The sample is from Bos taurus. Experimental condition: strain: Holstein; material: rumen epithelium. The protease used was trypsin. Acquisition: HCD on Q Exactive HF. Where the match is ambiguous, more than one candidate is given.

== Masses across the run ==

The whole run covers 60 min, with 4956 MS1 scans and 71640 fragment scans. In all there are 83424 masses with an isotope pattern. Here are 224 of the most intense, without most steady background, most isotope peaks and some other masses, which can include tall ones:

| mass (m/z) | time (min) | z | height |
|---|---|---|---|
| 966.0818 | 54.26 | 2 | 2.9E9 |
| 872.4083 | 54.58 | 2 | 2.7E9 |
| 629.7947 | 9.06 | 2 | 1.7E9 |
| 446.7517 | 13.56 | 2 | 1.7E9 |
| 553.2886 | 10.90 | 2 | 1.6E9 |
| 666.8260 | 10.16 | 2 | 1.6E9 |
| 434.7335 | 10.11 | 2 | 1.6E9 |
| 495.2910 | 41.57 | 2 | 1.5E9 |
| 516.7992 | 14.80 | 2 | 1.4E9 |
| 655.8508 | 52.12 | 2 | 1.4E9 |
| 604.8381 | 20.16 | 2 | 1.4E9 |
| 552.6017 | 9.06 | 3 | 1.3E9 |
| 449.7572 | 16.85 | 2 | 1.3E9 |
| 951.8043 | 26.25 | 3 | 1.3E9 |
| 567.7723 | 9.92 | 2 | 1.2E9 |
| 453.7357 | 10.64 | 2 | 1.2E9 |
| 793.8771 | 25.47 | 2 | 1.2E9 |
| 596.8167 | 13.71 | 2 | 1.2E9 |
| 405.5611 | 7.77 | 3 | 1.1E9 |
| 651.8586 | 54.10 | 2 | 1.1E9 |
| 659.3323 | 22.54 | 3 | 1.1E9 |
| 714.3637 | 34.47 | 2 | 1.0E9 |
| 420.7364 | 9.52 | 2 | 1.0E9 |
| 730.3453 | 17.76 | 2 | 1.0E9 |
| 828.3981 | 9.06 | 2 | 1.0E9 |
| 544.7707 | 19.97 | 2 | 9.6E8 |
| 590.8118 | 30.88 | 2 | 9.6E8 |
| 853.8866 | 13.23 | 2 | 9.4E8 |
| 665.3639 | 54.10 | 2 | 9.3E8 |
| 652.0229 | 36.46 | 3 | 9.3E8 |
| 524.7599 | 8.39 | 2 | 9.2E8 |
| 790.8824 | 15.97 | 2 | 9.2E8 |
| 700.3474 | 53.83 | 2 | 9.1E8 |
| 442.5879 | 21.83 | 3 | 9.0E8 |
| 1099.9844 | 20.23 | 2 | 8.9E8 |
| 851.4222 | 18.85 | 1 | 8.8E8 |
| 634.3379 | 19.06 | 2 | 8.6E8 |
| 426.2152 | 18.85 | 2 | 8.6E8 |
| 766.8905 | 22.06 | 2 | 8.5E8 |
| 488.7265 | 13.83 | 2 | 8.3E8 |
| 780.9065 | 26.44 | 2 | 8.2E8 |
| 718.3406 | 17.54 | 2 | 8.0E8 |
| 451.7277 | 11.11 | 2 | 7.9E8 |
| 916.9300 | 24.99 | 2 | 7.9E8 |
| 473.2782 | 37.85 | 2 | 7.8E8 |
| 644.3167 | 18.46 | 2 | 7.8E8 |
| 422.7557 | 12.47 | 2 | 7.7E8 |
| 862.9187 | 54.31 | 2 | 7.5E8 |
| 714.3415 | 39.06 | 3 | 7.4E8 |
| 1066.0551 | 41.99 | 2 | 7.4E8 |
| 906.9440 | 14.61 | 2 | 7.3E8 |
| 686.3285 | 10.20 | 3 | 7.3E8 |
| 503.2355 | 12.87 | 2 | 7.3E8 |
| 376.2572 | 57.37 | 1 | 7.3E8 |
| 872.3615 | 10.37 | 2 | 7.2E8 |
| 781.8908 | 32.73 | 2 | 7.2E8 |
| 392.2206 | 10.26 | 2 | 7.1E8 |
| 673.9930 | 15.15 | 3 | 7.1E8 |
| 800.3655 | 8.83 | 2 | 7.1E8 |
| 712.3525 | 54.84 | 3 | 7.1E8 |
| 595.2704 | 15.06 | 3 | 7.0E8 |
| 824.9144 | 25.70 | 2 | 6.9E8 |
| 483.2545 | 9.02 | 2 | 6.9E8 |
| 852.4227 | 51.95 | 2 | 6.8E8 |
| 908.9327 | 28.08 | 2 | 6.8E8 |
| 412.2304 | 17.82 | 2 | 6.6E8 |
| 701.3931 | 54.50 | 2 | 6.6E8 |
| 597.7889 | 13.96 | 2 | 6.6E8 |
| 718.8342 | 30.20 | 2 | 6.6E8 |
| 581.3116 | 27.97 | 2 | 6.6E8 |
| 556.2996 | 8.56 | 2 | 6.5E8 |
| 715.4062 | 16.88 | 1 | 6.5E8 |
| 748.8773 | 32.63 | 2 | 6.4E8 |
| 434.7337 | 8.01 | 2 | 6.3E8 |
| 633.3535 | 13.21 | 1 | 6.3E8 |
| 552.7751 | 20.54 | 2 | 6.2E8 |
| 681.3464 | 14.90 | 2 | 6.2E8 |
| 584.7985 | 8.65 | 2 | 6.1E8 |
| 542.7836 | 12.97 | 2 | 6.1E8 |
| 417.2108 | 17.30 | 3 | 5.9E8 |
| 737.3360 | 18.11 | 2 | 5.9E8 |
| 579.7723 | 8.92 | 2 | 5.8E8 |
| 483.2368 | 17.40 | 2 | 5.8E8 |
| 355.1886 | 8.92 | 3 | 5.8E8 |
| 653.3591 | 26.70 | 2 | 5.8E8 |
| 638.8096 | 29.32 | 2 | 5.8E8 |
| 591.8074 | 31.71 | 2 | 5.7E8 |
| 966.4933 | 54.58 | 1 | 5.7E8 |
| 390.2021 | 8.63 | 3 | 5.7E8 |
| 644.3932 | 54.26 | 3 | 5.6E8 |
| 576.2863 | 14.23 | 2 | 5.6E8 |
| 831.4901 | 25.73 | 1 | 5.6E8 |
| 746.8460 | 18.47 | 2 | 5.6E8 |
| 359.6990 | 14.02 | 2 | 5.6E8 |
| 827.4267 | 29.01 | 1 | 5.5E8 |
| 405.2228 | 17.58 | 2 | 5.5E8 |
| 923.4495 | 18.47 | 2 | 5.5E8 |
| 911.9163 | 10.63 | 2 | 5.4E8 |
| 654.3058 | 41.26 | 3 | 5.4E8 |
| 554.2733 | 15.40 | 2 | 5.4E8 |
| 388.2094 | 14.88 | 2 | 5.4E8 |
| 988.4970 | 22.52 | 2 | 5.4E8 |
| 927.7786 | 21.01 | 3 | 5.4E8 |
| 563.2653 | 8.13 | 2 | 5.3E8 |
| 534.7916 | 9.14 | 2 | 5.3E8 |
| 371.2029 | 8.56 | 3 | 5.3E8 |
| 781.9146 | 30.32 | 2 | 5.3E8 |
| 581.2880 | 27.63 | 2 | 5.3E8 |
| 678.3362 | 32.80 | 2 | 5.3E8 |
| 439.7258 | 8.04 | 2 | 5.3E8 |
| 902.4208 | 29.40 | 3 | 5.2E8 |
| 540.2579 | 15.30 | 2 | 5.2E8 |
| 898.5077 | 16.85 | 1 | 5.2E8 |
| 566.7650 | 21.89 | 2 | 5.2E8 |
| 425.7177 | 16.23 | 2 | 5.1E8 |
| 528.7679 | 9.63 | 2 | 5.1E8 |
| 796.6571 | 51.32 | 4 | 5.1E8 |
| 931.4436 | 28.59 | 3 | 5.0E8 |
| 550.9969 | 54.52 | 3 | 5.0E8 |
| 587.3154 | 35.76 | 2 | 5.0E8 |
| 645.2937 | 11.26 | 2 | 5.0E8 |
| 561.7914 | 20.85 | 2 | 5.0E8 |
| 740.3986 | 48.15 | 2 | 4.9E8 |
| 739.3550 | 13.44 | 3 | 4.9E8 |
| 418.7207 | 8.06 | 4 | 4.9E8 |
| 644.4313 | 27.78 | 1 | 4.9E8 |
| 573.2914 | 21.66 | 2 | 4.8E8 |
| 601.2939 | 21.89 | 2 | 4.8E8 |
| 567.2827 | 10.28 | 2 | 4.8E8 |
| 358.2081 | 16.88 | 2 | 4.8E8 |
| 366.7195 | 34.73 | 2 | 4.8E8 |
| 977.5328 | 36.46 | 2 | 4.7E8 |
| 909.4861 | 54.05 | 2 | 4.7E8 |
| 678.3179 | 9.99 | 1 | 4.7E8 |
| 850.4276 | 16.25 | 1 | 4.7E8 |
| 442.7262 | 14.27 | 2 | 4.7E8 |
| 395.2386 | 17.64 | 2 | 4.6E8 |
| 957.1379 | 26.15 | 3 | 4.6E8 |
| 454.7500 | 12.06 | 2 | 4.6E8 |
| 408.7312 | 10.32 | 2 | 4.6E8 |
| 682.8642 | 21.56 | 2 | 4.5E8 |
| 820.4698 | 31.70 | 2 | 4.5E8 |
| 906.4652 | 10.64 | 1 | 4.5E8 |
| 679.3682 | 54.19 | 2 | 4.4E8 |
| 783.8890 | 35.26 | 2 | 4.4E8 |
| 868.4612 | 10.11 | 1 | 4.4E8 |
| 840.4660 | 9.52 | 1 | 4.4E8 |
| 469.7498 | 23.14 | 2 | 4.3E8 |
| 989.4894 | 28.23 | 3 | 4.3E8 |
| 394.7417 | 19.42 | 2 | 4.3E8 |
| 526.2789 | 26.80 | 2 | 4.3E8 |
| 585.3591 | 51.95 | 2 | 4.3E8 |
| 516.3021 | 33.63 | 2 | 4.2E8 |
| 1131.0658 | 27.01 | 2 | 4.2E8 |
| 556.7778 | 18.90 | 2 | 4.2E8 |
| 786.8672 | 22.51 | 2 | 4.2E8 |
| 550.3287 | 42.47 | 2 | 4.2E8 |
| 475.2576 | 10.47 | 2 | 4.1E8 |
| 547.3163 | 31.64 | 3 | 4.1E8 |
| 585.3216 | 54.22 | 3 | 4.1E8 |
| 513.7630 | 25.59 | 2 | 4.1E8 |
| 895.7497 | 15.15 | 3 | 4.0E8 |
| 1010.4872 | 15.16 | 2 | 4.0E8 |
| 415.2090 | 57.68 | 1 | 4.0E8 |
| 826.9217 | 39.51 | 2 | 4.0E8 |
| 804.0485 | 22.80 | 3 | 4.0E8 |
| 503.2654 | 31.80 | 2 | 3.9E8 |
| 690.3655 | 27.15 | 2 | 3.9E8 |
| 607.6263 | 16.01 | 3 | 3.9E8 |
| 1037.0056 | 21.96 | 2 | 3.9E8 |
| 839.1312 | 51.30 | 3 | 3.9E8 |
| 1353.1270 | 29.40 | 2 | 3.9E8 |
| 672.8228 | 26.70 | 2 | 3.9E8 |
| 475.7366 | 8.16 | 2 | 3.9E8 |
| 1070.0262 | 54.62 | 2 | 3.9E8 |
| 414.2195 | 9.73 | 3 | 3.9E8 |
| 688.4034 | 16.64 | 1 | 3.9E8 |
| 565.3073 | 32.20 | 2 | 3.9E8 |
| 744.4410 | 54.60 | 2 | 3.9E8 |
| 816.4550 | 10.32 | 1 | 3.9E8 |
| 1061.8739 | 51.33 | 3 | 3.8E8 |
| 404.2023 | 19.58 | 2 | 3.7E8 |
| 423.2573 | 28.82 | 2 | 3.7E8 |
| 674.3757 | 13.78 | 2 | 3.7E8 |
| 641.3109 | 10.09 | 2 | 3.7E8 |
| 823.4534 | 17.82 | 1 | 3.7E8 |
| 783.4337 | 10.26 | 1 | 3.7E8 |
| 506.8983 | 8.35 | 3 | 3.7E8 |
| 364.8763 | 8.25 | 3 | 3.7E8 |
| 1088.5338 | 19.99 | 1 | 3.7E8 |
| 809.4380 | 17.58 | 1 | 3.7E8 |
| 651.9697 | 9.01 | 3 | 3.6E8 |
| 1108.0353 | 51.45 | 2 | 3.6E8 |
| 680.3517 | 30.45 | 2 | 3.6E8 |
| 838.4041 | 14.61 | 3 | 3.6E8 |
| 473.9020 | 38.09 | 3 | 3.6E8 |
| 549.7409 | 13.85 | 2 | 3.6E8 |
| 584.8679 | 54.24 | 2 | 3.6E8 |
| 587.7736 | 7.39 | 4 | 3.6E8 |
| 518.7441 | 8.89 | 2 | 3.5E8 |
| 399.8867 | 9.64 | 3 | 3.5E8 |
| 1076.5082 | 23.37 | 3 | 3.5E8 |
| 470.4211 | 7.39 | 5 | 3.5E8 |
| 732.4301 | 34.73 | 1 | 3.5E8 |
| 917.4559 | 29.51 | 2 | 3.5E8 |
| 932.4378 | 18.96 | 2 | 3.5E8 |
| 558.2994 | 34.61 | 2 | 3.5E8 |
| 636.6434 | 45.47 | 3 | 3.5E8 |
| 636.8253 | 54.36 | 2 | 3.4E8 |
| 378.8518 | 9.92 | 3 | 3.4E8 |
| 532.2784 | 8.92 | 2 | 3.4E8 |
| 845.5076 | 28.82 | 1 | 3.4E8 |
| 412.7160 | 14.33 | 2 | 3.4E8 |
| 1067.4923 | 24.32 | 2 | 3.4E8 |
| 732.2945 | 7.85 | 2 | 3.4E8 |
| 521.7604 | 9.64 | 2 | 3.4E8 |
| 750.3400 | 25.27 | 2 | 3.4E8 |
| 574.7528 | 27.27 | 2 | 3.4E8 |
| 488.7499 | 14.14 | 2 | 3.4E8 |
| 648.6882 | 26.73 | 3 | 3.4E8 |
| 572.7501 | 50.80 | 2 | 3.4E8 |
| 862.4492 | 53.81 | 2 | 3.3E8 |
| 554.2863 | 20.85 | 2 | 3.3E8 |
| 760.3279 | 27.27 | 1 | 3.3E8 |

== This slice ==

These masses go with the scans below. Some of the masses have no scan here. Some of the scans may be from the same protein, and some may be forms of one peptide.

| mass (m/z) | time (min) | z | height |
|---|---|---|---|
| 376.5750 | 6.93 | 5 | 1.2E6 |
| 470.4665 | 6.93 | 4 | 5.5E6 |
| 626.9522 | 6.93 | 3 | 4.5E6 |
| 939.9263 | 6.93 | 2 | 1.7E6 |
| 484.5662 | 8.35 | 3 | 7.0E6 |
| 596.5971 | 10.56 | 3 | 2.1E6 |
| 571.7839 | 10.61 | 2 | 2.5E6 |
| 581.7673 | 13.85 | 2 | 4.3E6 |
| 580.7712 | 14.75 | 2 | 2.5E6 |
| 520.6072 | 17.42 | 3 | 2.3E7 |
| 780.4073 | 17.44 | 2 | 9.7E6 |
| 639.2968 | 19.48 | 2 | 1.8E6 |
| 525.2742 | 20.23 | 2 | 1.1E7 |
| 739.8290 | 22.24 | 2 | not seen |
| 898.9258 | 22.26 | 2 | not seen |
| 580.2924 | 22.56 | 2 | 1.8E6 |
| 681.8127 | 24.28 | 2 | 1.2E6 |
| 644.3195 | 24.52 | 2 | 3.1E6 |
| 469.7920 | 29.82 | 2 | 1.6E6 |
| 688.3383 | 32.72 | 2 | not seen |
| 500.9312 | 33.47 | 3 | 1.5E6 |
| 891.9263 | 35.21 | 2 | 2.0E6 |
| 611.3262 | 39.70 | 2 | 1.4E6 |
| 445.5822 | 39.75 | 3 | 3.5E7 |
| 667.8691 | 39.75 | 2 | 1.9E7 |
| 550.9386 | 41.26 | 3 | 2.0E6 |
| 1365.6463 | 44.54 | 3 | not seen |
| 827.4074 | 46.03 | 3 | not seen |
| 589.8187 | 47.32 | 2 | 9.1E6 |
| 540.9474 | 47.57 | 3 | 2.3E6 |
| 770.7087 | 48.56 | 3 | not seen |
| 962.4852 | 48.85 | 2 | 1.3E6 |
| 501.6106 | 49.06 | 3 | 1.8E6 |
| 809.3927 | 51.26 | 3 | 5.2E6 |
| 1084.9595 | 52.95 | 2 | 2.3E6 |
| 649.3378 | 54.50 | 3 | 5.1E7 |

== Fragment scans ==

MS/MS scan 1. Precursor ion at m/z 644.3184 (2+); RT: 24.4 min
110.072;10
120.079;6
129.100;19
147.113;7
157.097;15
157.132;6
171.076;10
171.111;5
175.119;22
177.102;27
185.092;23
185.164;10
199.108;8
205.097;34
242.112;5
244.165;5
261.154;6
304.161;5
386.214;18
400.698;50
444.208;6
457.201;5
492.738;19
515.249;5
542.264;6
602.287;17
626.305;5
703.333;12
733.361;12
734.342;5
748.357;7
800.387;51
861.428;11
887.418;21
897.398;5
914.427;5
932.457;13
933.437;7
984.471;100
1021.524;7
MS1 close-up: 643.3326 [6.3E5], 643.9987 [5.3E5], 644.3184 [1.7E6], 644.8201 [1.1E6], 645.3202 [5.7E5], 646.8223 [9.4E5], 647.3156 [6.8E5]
Likeliest peptide: GFVPSPTSEPGGR
Posterior probability: 99%
Could also be: none found
Source protein: Valine--tRNA ligase (VARS1, E1BLV6)
Peak labels:
120.079  immonium F
157.097  PS-CO internal
171.111  PT-CO internal
175.119  y1
177.102  a2
185.092  PS internal
199.108  PT internal
205.097  b2
304.161  b3
386.214  y4
400.698  y8^2
444.208  y9^2
492.738  y10^2
515.249  y5
602.287  y6
703.333  y7
800.387  y8
887.418  y9
984.471  y10

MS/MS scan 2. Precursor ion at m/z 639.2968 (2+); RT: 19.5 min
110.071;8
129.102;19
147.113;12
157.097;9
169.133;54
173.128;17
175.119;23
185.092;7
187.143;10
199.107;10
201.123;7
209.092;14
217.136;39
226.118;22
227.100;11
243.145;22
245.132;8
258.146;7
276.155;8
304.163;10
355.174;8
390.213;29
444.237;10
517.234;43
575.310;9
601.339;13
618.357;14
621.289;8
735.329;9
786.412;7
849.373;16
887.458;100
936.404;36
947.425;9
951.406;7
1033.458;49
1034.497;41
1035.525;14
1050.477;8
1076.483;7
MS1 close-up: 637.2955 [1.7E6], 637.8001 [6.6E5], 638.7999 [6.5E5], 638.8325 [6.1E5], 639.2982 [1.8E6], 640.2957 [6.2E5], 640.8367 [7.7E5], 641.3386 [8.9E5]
Likeliest peptide: LMPSNC[Carbamidomethyl]GLEEK
Posterior probability: 99%
Could also be: none found
Source protein: Protein S100-A14 (S100A14, Q3MHP3)
Peak labels:
129.102  y1-H2O
147.113  y1
217.136  a2
245.132  b2
258.146  y2-H2O
276.155  y2
517.234  y9^2
575.310  y5
735.329  y6
849.373  y7
936.404  y8
1033.458  y9

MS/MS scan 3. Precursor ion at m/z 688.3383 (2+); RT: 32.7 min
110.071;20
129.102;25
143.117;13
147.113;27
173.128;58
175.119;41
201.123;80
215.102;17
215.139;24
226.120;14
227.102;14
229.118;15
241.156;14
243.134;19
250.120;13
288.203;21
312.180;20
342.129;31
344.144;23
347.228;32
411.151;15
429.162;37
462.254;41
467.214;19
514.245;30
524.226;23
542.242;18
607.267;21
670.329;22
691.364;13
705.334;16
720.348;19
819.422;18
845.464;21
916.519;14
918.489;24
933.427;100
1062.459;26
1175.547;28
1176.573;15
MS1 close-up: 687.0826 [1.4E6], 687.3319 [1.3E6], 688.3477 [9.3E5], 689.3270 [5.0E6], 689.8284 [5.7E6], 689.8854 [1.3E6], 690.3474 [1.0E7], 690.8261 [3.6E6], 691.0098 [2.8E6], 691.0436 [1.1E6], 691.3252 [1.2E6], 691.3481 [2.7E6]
Likeliest peptide: TVIEPMAC[Carbamidomethyl]EGLR
Posterior probability: 99%
Could also be: none found
Source protein: Plasma membrane calcium-transporting ATPase 4 (ATP2B4, D3K0R6)
Peak labels:
173.128  a2
175.119  y1
201.123  b2
288.203  y2
467.214  y8^2
705.334  y6
933.427  y8
1062.459  y9
1175.547  y10

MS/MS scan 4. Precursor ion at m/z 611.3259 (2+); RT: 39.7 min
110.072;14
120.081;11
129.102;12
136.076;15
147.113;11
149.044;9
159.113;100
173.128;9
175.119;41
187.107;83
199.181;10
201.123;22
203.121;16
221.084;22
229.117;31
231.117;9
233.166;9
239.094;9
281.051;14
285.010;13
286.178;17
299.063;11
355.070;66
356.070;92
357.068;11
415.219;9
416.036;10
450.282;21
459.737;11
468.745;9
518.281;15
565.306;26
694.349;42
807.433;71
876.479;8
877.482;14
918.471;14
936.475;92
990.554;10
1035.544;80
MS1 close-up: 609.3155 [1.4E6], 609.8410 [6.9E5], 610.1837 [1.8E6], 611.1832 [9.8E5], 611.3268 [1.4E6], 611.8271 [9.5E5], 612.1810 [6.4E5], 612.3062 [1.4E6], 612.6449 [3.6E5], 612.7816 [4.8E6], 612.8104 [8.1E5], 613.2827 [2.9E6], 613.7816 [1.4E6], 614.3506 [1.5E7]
Likeliest peptide: SVVELEDFKR
Posterior probability: 99%
Could also be: none found
Source protein: Asporin (ASPN, Q3ZBN5)
Peak labels:
120.081  immonium F
159.113  a2
175.119  y1
187.107  b2
201.123  VE-CO internal
229.117  VE internal
286.178  b3
415.219  b4
450.282  y3
459.737  y7-H2O^2
468.745  y7^2
518.281  y8^2
565.306  y4
694.349  y5
807.433  y6
918.471  y7-H2O
936.475  y7
1035.544  y8

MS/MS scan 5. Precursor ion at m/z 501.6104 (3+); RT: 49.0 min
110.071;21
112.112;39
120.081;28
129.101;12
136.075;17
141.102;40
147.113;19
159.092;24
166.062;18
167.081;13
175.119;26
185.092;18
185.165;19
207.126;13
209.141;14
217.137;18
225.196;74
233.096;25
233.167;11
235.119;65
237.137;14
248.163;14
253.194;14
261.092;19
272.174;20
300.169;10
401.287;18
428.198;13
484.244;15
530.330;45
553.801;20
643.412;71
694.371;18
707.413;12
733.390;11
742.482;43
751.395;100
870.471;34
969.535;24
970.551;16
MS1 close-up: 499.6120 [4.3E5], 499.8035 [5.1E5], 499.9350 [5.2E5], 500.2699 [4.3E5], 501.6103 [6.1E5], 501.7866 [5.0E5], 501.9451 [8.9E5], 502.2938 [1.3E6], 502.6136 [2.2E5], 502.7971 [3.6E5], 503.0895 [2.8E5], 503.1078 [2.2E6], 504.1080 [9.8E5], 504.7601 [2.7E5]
Likeliest peptide: IWPHVYAFLQTK
Posterior probability: 99%
Could also be: none found
Source protein: GTP:AMP phosphotransferase AK3, mitochondrial (AK3, P08760)
Peak labels:
110.071  immonium H
120.081  immonium F
129.101  y1-H2O
136.075  immonium Y
147.113  y1
159.092  immonium W
248.163  y2
272.174  a2
300.169  b2
553.801  y9^2
707.413  y6
870.471  y7
969.535  y8

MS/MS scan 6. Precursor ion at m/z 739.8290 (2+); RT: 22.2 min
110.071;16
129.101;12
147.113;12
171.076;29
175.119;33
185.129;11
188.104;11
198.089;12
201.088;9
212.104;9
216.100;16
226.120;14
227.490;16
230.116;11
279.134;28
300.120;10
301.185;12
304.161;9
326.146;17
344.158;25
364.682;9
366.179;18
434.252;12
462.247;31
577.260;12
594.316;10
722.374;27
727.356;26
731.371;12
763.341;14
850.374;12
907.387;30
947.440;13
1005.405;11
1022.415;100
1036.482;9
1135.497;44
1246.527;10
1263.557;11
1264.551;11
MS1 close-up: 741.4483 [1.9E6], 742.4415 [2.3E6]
Likeliest peptide: NTQIN[Deamidated]GSWGSEER
Posterior probability: 99%
Could also be: none found
Source protein: Galectin-9 (LGALS9, Q3MHZ8)
Peak labels:
175.119  y1
188.104  a2
198.089  b2-H2O
216.100  b2
304.161  y2
326.146  b3-H2O
344.158  b3
577.260  y5
763.341  y6
850.374  y7
907.387  y8
1005.405  y9-NH3
1022.415  y9
1135.497  y10
1246.527  y11-NH3
1263.557  y11
1264.551  y11 isotope

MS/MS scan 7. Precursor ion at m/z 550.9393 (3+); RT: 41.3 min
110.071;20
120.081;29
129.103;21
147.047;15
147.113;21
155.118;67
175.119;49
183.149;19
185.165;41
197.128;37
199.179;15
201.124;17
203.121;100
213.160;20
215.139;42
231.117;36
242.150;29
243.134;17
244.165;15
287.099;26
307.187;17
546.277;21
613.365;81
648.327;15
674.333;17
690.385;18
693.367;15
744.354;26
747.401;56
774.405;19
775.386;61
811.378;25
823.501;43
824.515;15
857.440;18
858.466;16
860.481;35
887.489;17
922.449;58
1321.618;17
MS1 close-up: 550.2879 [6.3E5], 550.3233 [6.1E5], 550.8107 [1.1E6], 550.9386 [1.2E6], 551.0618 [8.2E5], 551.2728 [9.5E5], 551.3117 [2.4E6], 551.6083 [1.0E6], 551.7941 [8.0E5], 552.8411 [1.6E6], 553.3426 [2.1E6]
Likeliest peptide: VMVN[Deamidated]GNLFTQYAHR
Posterior probability: 80%
Could also be: VMVNGN[Deamidated]LFTQYAHR 15%
Source protein: Galectin-9 (LGALS9, Q3MHZ8)
Peak labels (best match):
110.071  immonium H
120.081  immonium F
175.119  y1
203.121  a2
231.117  b2
287.099  N[Deamidated]GN internal
546.277  y4
674.333  y5
775.386  y6
922.449  y7
1321.618  y11

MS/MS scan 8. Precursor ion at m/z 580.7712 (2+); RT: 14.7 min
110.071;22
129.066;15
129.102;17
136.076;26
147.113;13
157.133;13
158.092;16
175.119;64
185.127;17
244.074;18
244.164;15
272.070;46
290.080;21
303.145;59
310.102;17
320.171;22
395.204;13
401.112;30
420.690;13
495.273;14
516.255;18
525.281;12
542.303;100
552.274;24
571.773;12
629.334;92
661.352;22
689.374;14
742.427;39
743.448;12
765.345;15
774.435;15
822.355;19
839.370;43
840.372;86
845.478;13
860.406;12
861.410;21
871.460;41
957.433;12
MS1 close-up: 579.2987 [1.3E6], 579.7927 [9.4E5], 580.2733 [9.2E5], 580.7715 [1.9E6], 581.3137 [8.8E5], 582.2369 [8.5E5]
Likeliest peptide: EC[Carbamidomethyl]ELSPGVNR
Posterior probability: 99%
Could also be: none found
Source protein: Serrate RNA effector molecule homolog (SRRT, A4IFB1)
Peak labels:
158.092  y1-NH3
175.119  y1
272.070  b2-H2O
290.080  b2
401.112  b3-H2O
516.255  y9^2
525.281  y5-NH3
542.303  y5
571.773  p-H2O^2
629.334  y6
742.427  y7
871.460  y8

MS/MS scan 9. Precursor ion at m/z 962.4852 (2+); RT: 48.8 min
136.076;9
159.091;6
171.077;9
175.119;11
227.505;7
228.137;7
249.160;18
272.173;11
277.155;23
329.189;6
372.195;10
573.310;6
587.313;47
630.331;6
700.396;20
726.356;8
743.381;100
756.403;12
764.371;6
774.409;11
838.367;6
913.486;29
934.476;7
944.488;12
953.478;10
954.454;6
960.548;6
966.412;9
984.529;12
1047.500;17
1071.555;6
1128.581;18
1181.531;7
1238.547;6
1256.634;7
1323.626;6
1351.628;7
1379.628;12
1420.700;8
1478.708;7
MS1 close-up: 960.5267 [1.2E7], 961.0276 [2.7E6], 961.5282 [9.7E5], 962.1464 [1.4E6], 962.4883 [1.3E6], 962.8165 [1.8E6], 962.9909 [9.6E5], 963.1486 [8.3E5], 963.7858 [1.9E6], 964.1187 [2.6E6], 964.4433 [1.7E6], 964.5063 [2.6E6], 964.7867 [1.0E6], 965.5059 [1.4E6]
Likeliest peptide: YLVQDTDEFILPTGANK
Posterior probability: 90%
Could also be: none found
Source protein: Mitochondrial import inner membrane translocase subunit Tim23 (TIMM23, A4IFL0)
Peak labels:
136.076  immonium Y
249.160  a2
277.155  b2
587.313  y6
700.396  y7
953.478  p-H2O^2
960.548  y9
1420.700  y13

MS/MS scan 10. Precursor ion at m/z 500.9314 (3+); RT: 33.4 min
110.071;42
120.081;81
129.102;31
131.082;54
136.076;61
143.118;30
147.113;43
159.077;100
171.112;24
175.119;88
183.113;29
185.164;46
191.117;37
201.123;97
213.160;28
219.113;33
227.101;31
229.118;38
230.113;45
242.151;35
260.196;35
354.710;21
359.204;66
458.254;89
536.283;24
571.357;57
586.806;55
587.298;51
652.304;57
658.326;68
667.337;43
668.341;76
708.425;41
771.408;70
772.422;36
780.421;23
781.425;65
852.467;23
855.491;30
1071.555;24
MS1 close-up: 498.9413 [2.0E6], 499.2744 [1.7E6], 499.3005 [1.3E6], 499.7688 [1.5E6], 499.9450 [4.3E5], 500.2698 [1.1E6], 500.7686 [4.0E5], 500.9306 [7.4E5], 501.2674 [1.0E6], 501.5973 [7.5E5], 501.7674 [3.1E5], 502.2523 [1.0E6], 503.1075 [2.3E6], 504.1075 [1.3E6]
Likeliest peptide: SAAVTSEFHLVPSR
Posterior probability: 99%
Could also be: none found
Source protein: Nectin-4 (NECTIN4, Q5E9Z9)
Peak labels:
110.071  immonium H
120.081  immonium F
131.082  a2
159.077  b2
175.119  y1
230.113  b3
242.151  AAV internal
354.710  y6^2
359.204  y3
536.283  y9^2
571.357  y5
586.806  y10^2
855.491  y7
1071.555  y9

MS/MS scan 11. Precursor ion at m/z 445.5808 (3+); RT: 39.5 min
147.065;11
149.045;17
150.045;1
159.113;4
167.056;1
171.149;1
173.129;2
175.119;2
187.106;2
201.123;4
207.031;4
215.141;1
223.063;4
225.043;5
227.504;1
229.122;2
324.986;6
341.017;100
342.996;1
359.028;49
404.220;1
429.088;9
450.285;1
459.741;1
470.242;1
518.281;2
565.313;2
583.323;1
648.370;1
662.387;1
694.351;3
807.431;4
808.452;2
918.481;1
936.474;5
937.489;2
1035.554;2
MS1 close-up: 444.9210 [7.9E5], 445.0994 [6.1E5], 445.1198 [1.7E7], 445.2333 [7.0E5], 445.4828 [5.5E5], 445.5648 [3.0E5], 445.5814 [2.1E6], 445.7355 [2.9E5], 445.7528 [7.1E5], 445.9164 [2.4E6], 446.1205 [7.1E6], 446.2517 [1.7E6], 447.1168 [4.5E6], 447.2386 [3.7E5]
Against scan 4, this peptide measures about 113.08 Da heavier. Shared peaks include that scan's y1, y3, y4, y5, y6, y7, y8 and y8^2.
Likeliest peptide: ISVVELEDFKR
Posterior probability: 90%
Could also be: none found
Source protein: Asporin (ASPN, Q3ZBN5)
Peak labels:
173.129  a2
175.119  y1
201.123  b2
404.220  y6^2
450.285  y3
459.741  y7-H2O^2
518.281  y8^2
565.313  y4
694.351  y5
807.431  y6
918.481  y7-H2O
936.474  y7
1035.554  y8

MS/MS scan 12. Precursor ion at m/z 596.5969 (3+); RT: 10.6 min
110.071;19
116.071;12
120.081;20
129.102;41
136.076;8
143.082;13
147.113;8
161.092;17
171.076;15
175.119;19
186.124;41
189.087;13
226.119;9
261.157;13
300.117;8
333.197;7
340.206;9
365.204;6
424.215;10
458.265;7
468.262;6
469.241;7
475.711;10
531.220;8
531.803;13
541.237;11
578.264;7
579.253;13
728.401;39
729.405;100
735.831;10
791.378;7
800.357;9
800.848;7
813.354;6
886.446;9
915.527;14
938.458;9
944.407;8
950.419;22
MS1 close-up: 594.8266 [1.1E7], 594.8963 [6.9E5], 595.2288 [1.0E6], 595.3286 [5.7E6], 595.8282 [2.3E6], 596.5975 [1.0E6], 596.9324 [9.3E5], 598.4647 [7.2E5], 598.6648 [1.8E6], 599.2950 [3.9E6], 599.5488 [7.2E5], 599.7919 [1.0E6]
Likeliest peptide: STEFLEHGDKQGEHSS
Posterior probability: 85%
Could also be: something unlisted 15%
Source protein: Uncharacterized protein C5orf46 homolog (Q3T146)
Peak labels:
110.071  immonium H
120.081  immonium F
161.092  a2
171.076  b2-H2O
189.087  b2
300.117  b3-H2O
541.237  y10^2
735.831  y13^2
800.357  y14^2
944.407  y9

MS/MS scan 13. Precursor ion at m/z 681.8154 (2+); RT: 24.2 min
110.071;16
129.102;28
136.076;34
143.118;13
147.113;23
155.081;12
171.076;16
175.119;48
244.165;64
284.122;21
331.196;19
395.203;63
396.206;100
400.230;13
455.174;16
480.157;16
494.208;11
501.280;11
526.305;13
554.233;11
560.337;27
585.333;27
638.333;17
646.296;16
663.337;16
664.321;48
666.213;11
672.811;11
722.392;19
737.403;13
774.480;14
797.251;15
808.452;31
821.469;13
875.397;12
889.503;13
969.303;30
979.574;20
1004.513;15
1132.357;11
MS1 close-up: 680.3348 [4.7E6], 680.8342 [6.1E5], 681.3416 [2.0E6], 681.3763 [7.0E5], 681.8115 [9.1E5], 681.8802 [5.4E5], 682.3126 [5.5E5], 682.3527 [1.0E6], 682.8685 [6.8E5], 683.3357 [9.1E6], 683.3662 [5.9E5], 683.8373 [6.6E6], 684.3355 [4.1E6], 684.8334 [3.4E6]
Likeliest peptide: C[Carbamidomethyl]N[Ammonia-loss]TDDTIGDLKK
Posterior probability: 40%
Could also be: something unlisted 60%
Source protein: Ubiquitin-like protein 5 (UBL5, Q3T0Z3), if the peptide is right
Peak labels:
129.102  y1-H2O
147.113  y1
560.337  y5
672.811  p-H2O^2
774.480  y7
889.503  y8
1004.513  y9

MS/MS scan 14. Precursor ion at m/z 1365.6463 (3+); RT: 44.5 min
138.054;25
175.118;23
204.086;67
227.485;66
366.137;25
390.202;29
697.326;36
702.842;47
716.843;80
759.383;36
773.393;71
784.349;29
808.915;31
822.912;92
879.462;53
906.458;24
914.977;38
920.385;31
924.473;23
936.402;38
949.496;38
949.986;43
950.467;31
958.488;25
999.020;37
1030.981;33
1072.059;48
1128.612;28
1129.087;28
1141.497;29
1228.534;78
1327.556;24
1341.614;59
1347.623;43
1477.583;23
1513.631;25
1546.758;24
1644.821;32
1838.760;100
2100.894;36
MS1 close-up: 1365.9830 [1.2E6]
Likeliest peptide: LVLGTHTSDEQNHLVIASVQLPNDDAQFDASHYDSEK at M+1
Posterior probability: 80%
Could also be: LVLGTHTSDEQNHLVIASVQLPN[Deamidated]DDAQFDASHYDSEK 5%; something unlisted 15%
Source protein: Histone-binding protein RBBP4 (RBBP4, Q3MHL3)
Peak labels (best match):
716.843  b13^2
773.393  b14^2
822.912  b15^2
879.462  b16^2
906.458  b9-H2O
914.977  b17^2
924.473  b9
936.402  y8
949.496  b18-H2O^2
949.986  b18-NH3^2
958.488  b18^2
999.020  b19-H2O^2
1072.059  b20^2
1128.612  b21^2
1644.821  b15
1838.760  y16

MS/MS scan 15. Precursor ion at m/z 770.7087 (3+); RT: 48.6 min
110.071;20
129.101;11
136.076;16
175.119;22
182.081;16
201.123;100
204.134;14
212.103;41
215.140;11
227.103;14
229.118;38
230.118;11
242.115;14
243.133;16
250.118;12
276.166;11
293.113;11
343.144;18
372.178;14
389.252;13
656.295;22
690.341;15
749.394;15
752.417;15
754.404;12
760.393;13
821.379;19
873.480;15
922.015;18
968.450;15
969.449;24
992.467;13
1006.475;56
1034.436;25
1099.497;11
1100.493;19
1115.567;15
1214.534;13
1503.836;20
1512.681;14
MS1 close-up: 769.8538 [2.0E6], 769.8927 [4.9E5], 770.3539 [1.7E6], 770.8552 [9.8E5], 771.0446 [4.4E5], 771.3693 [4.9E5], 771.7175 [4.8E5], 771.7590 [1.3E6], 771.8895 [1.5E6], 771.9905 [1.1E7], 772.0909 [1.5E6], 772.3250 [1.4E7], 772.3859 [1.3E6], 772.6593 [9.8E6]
Likeliest peptide: DLVTQQLPHLMPSN[Deamidated]C[Carbamidomethyl]GLEEK
Posterior probability: 45%
Could also be: something unlisted 55%
Source protein: Protein S100-A14 (S100A14, Q3MHP3), if the peptide is right
Peak labels:
110.071  immonium H
129.101  y1-H2O
201.123  a2
229.118  b2
372.178  LEE internal
1034.436  y9
1512.681  y13

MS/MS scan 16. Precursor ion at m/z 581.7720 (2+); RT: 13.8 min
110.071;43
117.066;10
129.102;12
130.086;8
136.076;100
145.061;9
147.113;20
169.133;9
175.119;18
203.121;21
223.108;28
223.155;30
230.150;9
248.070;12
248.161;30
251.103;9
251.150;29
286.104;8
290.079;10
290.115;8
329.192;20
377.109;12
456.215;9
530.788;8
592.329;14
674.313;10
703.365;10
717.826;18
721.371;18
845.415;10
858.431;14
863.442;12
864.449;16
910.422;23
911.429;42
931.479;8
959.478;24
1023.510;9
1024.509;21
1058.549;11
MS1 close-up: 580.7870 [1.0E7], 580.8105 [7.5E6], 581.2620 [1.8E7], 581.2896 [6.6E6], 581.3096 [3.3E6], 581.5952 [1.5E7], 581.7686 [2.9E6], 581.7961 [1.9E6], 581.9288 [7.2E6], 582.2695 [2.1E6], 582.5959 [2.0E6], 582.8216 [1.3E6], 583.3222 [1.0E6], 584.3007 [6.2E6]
Likeliest peptide: STEFLEHGDK
Posterior probability: 90%
Could also be: none found
Source protein: Uncharacterized protein C5orf46 homolog (Q3T146)
Peak labels:
110.071  immonium H
129.102  y1-H2O
130.086  y1-NH3
147.113  y1
456.215  y4
845.415  y7

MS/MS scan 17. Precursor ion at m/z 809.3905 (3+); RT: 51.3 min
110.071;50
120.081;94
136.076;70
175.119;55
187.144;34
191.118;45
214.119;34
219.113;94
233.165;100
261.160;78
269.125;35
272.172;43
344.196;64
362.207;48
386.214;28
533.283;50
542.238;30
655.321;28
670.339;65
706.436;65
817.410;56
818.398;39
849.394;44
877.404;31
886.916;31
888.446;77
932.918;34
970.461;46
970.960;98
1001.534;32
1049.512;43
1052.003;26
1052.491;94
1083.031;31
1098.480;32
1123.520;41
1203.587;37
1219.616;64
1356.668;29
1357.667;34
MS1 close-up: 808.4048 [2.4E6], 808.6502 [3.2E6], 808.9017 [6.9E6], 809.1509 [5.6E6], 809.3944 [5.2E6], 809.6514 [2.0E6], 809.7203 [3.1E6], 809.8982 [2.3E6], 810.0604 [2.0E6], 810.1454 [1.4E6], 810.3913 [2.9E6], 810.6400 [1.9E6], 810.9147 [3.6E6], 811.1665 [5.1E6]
Likeliest peptide: FAVNLQTGYNDSDIAFHFNPR
Posterior probability: 99%
Could also be: none found
Source protein: Galectin-9 (LGALS9, Q3MHZ8)
Peak labels:
110.071  immonium H
120.081  immonium F
136.076  immonium Y
175.119  y1
191.118  a2
214.119  VN internal
219.113  b2
272.172  y2
386.214  y3
533.283  y4
670.339  y5
817.410  y6
877.404  y15^2
888.446  y7
932.918  y16-NH3^2
1001.534  y8
1203.587  y10

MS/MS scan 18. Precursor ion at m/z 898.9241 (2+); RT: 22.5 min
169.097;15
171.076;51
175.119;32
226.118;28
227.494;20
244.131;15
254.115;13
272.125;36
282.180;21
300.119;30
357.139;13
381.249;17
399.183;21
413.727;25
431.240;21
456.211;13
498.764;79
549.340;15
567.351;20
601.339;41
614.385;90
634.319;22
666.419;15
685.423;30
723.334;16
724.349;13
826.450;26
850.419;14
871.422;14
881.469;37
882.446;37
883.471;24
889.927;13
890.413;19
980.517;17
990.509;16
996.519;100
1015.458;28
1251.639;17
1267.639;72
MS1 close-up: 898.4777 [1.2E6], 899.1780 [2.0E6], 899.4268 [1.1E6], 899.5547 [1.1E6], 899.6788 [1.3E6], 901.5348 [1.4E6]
Likeliest peptide: unidentified

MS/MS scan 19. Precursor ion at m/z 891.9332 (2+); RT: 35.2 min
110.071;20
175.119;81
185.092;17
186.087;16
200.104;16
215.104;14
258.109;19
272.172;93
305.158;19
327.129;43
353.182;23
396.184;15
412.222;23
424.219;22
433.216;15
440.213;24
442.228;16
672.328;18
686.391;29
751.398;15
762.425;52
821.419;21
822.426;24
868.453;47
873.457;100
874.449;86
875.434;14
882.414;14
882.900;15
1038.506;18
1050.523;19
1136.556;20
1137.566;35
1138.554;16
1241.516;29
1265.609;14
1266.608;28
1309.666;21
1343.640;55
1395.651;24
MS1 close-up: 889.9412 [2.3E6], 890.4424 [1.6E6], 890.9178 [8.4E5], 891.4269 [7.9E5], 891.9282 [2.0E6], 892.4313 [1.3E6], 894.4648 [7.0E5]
Likeliest peptide: DPGGIPAGSTDEPPMLTK
Posterior probability: 60%
Could also be: something unlisted 40%
Source protein: BAF chromatin remodeling complex subunit BCL7C (BCL7C, A0AAF6DMI7), if the peptide is right
Peak labels:
185.092  a2
327.129  b4
440.213  b5
672.328  y13^2
686.391  y6
1343.640  y13

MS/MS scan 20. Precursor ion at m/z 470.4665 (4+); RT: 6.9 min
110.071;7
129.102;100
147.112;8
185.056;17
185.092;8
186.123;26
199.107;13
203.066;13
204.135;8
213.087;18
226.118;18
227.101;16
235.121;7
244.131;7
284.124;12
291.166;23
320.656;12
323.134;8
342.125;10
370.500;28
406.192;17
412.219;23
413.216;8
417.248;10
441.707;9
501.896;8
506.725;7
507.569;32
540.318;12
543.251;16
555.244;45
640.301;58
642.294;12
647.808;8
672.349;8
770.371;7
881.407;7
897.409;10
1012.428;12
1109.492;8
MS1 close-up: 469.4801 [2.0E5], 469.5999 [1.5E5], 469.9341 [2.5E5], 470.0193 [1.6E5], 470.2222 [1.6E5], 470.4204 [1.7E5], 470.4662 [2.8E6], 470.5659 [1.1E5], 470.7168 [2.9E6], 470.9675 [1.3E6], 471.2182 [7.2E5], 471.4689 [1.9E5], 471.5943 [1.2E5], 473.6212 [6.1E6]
Likeliest peptide: DDKPEGKPDEQPHDSGK
Posterior probability: 99%
Could also be: none found
Source protein: Uncharacterized protein C5orf46 homolog (Q3T146)
Peak labels:
110.071  immonium H
129.102  y1-H2O
147.112  y1
185.092  PD-CO internal
186.123  y2-H2O
199.107  PE-CO internal
203.066  a2
204.135  y2
213.087  PD internal
226.118  QP internal
227.101  PE internal
244.131  DK internal
284.124  b5-H2O^2
291.166  y3
320.656  y6^2
342.125  b3-NH3
370.500  y10^3
406.192  y4
412.219  KPEG internal
441.707  y16^4
506.725  y9^2
507.569  y14^3
543.251  y5
555.244  y10^2
640.301  y6
647.808  y12^2
770.371  b7
897.409  y8
1012.428  y9
1109.492  y10

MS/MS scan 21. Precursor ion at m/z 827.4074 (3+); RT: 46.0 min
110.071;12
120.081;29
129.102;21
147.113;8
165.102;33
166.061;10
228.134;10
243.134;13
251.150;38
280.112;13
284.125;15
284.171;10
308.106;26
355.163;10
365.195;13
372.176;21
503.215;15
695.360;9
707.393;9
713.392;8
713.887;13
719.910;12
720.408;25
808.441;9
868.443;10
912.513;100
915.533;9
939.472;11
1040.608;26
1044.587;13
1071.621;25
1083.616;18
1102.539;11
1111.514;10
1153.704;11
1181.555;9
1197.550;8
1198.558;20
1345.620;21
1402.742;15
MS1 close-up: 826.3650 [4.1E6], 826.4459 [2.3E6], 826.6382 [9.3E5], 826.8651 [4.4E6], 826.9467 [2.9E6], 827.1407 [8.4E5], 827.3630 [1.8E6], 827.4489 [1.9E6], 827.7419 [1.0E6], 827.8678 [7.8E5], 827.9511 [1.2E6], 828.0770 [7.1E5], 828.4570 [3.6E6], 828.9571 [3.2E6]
Likeliest peptide: EKNQDHSALQNLYMLSSTVSSK
Posterior probability: 60%
Could also be: something unlisted 40%
Source protein: PGM2 protein (PGM2, A6QQ11), if the peptide is right
Peak labels:
110.071  immonium H
129.102  y1-H2O
147.113  y1
355.163  b3-NH3
695.360  y7
808.441  y8
939.472  y9
1102.539  y10

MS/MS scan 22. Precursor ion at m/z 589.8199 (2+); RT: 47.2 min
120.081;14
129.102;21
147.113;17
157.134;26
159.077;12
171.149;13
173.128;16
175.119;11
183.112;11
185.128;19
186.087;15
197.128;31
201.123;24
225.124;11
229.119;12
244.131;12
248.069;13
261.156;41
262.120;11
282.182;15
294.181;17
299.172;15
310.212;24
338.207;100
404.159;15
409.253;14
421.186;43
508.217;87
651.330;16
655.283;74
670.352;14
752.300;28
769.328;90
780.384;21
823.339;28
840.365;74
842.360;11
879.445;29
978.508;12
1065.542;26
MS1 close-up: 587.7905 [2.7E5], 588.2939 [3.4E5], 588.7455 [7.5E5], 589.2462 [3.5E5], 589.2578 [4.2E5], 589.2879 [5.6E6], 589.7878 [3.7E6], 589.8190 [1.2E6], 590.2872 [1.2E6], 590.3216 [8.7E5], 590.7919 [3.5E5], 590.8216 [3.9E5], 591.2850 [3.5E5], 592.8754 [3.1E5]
Relative to scan 11, the neutral mass is about 156.10 Da lighter. Recurring here: scan 11's b2. Shifted by that mass: scan 11's y3 to 294.181 (y2 here), y6 to 651.330 (y5 here), y7 to 780.384 (y6 here), y8 to 879.445 (y7 here).
Likeliest peptide: ISVVELEDFK
Posterior probability: 99%
Could also be: none found
Source protein: Asporin (ASPN, Q3ZBN5)
Peak labels:
120.081  immonium F
129.102  y1-H2O
147.113  y1
173.128  a2
183.112  b2-H2O
201.123  b2
282.182  b3-H2O
294.181  y2
651.330  y5
780.384  y6
879.445  y7
978.508  y8
1065.542  y9

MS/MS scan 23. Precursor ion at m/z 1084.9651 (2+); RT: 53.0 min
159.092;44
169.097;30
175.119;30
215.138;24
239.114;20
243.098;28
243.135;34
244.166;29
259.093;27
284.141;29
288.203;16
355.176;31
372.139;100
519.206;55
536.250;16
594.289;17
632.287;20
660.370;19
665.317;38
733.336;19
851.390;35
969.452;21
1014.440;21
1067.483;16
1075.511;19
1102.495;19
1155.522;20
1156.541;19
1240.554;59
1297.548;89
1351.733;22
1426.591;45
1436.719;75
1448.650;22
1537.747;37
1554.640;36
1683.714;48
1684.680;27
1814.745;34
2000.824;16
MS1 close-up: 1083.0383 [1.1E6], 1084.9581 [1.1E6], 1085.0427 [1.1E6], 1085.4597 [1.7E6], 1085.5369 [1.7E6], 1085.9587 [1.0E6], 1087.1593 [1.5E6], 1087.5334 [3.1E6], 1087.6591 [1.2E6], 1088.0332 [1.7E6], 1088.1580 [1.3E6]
Likeliest peptide: APWMEQEGPEYWEEMTR
Posterior probability: 90%
Could also be: none found
Source protein: Ig-like domain-containing protein (BoLA, F1MZQ5)
Peak labels:
159.092  immonium W
169.097  b2
175.119  y1
355.176  b3
536.250  y4
1014.440  y7
1240.554  y9
1297.548  y10
1426.591  y11
1554.640  y12
1683.714  y13
1814.745  y14
2000.824  y15

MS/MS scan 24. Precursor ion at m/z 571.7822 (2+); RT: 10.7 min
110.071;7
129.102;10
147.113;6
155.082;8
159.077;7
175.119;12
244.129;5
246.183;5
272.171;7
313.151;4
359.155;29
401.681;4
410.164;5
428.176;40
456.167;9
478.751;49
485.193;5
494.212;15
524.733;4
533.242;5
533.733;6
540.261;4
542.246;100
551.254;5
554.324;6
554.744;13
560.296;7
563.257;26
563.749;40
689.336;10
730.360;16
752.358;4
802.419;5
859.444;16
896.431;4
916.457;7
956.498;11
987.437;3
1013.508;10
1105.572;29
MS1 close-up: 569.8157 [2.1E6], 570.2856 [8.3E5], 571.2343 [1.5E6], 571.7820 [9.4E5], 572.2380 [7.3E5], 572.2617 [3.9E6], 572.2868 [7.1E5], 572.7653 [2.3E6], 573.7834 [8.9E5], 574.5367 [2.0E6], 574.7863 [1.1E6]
Likeliest peptide: DAPGLEC[Carbamidomethyl]KPR
Posterior probability: 99%
Could also be: none found
Source protein: Serrate RNA effector molecule homolog (SRRT, A4IFB1)
Peak labels:
159.077  a2
175.119  y1
272.171  y2
478.751  y8^2
560.296  y4
689.336  y5
802.419  y6
859.444  y7
956.498  y8

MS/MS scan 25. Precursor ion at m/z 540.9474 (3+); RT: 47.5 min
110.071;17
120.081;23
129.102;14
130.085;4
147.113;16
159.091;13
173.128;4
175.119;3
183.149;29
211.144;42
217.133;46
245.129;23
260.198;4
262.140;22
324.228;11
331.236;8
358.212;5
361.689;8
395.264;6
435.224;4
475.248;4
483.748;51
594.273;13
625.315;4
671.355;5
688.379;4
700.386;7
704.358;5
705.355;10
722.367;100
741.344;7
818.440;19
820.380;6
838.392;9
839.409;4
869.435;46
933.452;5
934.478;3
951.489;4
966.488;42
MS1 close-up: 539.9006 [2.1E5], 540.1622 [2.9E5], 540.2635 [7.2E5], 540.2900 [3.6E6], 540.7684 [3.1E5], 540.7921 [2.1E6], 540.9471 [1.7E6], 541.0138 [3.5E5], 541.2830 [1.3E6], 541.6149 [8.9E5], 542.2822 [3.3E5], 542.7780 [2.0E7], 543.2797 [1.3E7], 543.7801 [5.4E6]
Likeliest peptide: unknown

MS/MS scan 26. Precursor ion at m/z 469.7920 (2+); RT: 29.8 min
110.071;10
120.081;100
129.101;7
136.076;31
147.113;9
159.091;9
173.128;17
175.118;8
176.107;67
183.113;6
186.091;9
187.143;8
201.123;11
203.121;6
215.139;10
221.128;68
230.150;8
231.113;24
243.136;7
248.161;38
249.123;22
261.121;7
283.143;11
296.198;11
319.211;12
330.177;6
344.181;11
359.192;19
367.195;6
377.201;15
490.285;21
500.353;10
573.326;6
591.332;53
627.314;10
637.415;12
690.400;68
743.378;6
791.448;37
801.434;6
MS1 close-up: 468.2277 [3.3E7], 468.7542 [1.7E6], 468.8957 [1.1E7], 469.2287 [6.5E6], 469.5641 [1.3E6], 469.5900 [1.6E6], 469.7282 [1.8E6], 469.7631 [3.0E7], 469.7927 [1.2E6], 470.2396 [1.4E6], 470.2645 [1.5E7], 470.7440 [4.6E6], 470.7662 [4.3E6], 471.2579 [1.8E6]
Likeliest peptide: SLTLVLHR
Posterior probability: 85%
Could also be: something unlisted 15%
Source protein: E3 ubiquitin-protein ligase PDZRN3 (PDZRN3, A0AAA9TFP3)
Peak labels:
110.071  immonium H
173.128  a2
175.118  y1
183.113  b2-H2O
201.123  b2
319.211  y5^2
637.415  y5

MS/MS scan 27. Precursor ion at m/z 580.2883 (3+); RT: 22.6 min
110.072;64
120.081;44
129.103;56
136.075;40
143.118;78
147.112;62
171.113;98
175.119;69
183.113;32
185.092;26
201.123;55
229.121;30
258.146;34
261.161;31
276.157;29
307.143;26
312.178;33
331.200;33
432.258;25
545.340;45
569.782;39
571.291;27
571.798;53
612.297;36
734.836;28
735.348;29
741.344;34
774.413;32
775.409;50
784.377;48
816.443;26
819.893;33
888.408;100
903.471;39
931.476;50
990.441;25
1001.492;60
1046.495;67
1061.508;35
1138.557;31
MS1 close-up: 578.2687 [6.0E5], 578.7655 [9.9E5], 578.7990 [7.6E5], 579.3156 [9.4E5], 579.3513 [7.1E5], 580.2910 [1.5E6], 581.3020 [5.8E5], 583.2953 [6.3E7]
Likeliest peptide: VAVDSQHLFEYHHR at M+1
Posterior probability: 99%
Could also be: none found
Source protein: Galectin-9 (LGALS9, Q3MHZ8)
Peak labels:
110.072  immonium H
120.081  immonium F
136.075  immonium Y
143.118  a2
171.113  b2
175.119  y1
261.161  LF internal
312.178  y2
569.782  y8^2
612.297  y4
734.836  y11^2
741.344  y5
784.377  y12^2
819.893  y13^2
888.408  y6
1001.492  y7
1138.557  y8

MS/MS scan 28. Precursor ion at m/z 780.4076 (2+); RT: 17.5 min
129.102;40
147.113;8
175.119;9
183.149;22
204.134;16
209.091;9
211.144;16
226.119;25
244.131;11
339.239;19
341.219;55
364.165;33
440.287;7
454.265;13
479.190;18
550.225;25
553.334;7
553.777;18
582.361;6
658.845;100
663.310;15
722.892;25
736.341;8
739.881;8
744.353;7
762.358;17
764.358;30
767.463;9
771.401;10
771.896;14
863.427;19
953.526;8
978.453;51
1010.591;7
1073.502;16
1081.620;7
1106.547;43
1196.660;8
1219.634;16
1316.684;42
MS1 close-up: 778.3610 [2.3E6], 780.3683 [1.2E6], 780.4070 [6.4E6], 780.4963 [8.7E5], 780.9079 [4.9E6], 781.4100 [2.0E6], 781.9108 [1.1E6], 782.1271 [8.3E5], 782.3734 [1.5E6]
Likeliest peptide: DKPLKDVTIADC[Carbamidomethyl]GK
Posterior probability: 99%
Could also be: none found
Source protein: Peptidyl-prolyl cis-trans isomerase B (PPIB, P80311)
Peak labels:
129.102  y1-H2O
147.113  y1
183.149  PL-CO internal
204.134  y2
211.144  PL internal
226.119  b2-H2O
244.131  b2
339.239  KPL internal
364.165  y3
454.265  b4
479.190  y4
550.225  y5
553.334  PLKDV internal
553.777  y10^2
582.361  b5
658.845  y12^2
663.310  y6
722.892  y13^2
764.358  y7
771.401  p-H2O^2
771.896  p-NH3^2
863.427  y8
978.453  y9
1010.591  b9
1081.620  b10
1106.547  y10
1196.660  b11
1219.634  y11
1316.684  y12

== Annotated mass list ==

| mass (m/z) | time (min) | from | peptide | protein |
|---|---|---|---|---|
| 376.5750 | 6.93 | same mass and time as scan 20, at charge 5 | DDKPEGKPDEQPHDSGK | Uncharacterized protein C5orf46 homolog (Q3T146) |
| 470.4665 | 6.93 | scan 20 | DDKPEGKPDEQPHDSGK | Uncharacterized protein C5orf46 homolog (Q3T146) |
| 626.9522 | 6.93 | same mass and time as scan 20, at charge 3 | DDKPEGKPDEQPHDSGK | Uncharacterized protein C5orf46 homolog (Q3T146) |
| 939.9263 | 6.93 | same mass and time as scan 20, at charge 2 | DDKPEGKPDEQPHDSGK | Uncharacterized protein C5orf46 homolog (Q3T146) |
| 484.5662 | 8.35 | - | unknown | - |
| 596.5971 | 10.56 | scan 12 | STEFLEHGDKQGEHSS | Uncharacterized protein C5orf46 homolog (Q3T146) |
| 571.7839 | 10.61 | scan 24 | DAPGLEC[Carbamidomethyl]KPR | SRRT |
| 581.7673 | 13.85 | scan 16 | STEFLEHGDK | Uncharacterized protein C5orf46 homolog (Q3T146) |
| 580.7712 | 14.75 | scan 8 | EC[Carbamidomethyl]ELSPGVNR | SRRT |
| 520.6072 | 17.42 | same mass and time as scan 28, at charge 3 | DKPLKDVTIADC[Carbamidomethyl]GK | PPIB |
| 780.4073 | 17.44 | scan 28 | DKPLKDVTIADC[Carbamidomethyl]GK | PPIB |
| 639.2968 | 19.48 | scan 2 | LMPSNC[Carbamidomethyl]GLEEK | S100A14 |
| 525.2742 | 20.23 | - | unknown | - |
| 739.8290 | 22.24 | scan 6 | NTQIN[Deamidated]GSWGSEER | LGALS9 |
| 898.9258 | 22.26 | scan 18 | unknown | - |
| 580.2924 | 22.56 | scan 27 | VAVDSQHLFEYHHR at M+1 | LGALS9 |
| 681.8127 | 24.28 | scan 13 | C[Carbamidomethyl]N[Ammonia-loss]TDDTIGDLKK (only a guess) | UBL5, if the peptide is right |
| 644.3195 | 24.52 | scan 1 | GFVPSPTSEPGGR | VARS1 |
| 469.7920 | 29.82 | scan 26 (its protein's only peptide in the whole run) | SLTLVLHR | PDZRN3 (rests on one peptide) |
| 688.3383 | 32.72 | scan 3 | TVIEPMAC[Carbamidomethyl]EGLR | ATP2B4 |
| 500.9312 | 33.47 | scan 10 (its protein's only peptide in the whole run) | SAAVTSEFHLVPSR | NECTIN4 (rests on one peptide) |
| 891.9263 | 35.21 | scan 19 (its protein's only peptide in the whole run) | DPGGIPAGSTDEPPMLTK (uncertain) | BCL7C, if the peptide is right (rests on one peptide) |
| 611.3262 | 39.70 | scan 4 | SVVELEDFKR | ASPN |
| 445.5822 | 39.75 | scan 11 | ISVVELEDFKR | ASPN |
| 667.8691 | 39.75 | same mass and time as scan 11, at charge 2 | ISVVELEDFKR | ASPN |
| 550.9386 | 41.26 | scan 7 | VMVN[Deamidated]GNLFTQYAHR (site uncertain) | LGALS9 |
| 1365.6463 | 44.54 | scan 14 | LVLGTHTSDEQNHLVIASVQLPNDDAQFDASHYDSEK at M+1 (modification uncertain) | RBBP4 |
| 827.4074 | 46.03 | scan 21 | EKNQDHSALQNLYMLSSTVSSK (uncertain) | PGM2, if the peptide is right |
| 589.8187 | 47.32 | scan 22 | ISVVELEDFK | ASPN |
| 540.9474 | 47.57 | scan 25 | unknown | - |
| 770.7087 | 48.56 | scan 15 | DLVTQQLPHLMPSN[Deamidated]C[Carbamidomethyl]GLEEK (only a guess) | S100A14, if the peptide is right |
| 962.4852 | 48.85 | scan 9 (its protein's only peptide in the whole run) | YLVQDTDEFILPTGANK | TIMM23 (rests on one peptide) |
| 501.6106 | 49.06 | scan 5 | IWPHVYAFLQTK | AK3 |
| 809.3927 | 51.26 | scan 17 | FAVNLQTGYNDSDIAFHFNPR | LGALS9 |
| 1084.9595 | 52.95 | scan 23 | APWMEQEGPEYWEEMTR | BoLA |
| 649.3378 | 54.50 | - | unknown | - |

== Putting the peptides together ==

- Scans 4, 11 and 22: 3 peptides of Asporin (ASPN, Q3ZBN5). These scans cover residues 243-253 of its 370 residues.
- Scans 6, 7, 17 and 27: 4 peptides of Galectin-9 (LGALS9, Q3MHZ8). These scans cover residues 45-65, 112-125, 280-292 and 319-332 of its 355 residues.
- Scans 8 and 24: 2 peptides of Serrate RNA effector molecule homolog (SRRT, A4IFB1). These scans cover residues 406-415 and 489-498 of its 876 residues.
- Scans 12, 16 and 20: 3 peptides of Uncharacterized protein C5orf46 homolog (Q3T146). These scans cover residues 24-40 and 72-87 of its 88 residues.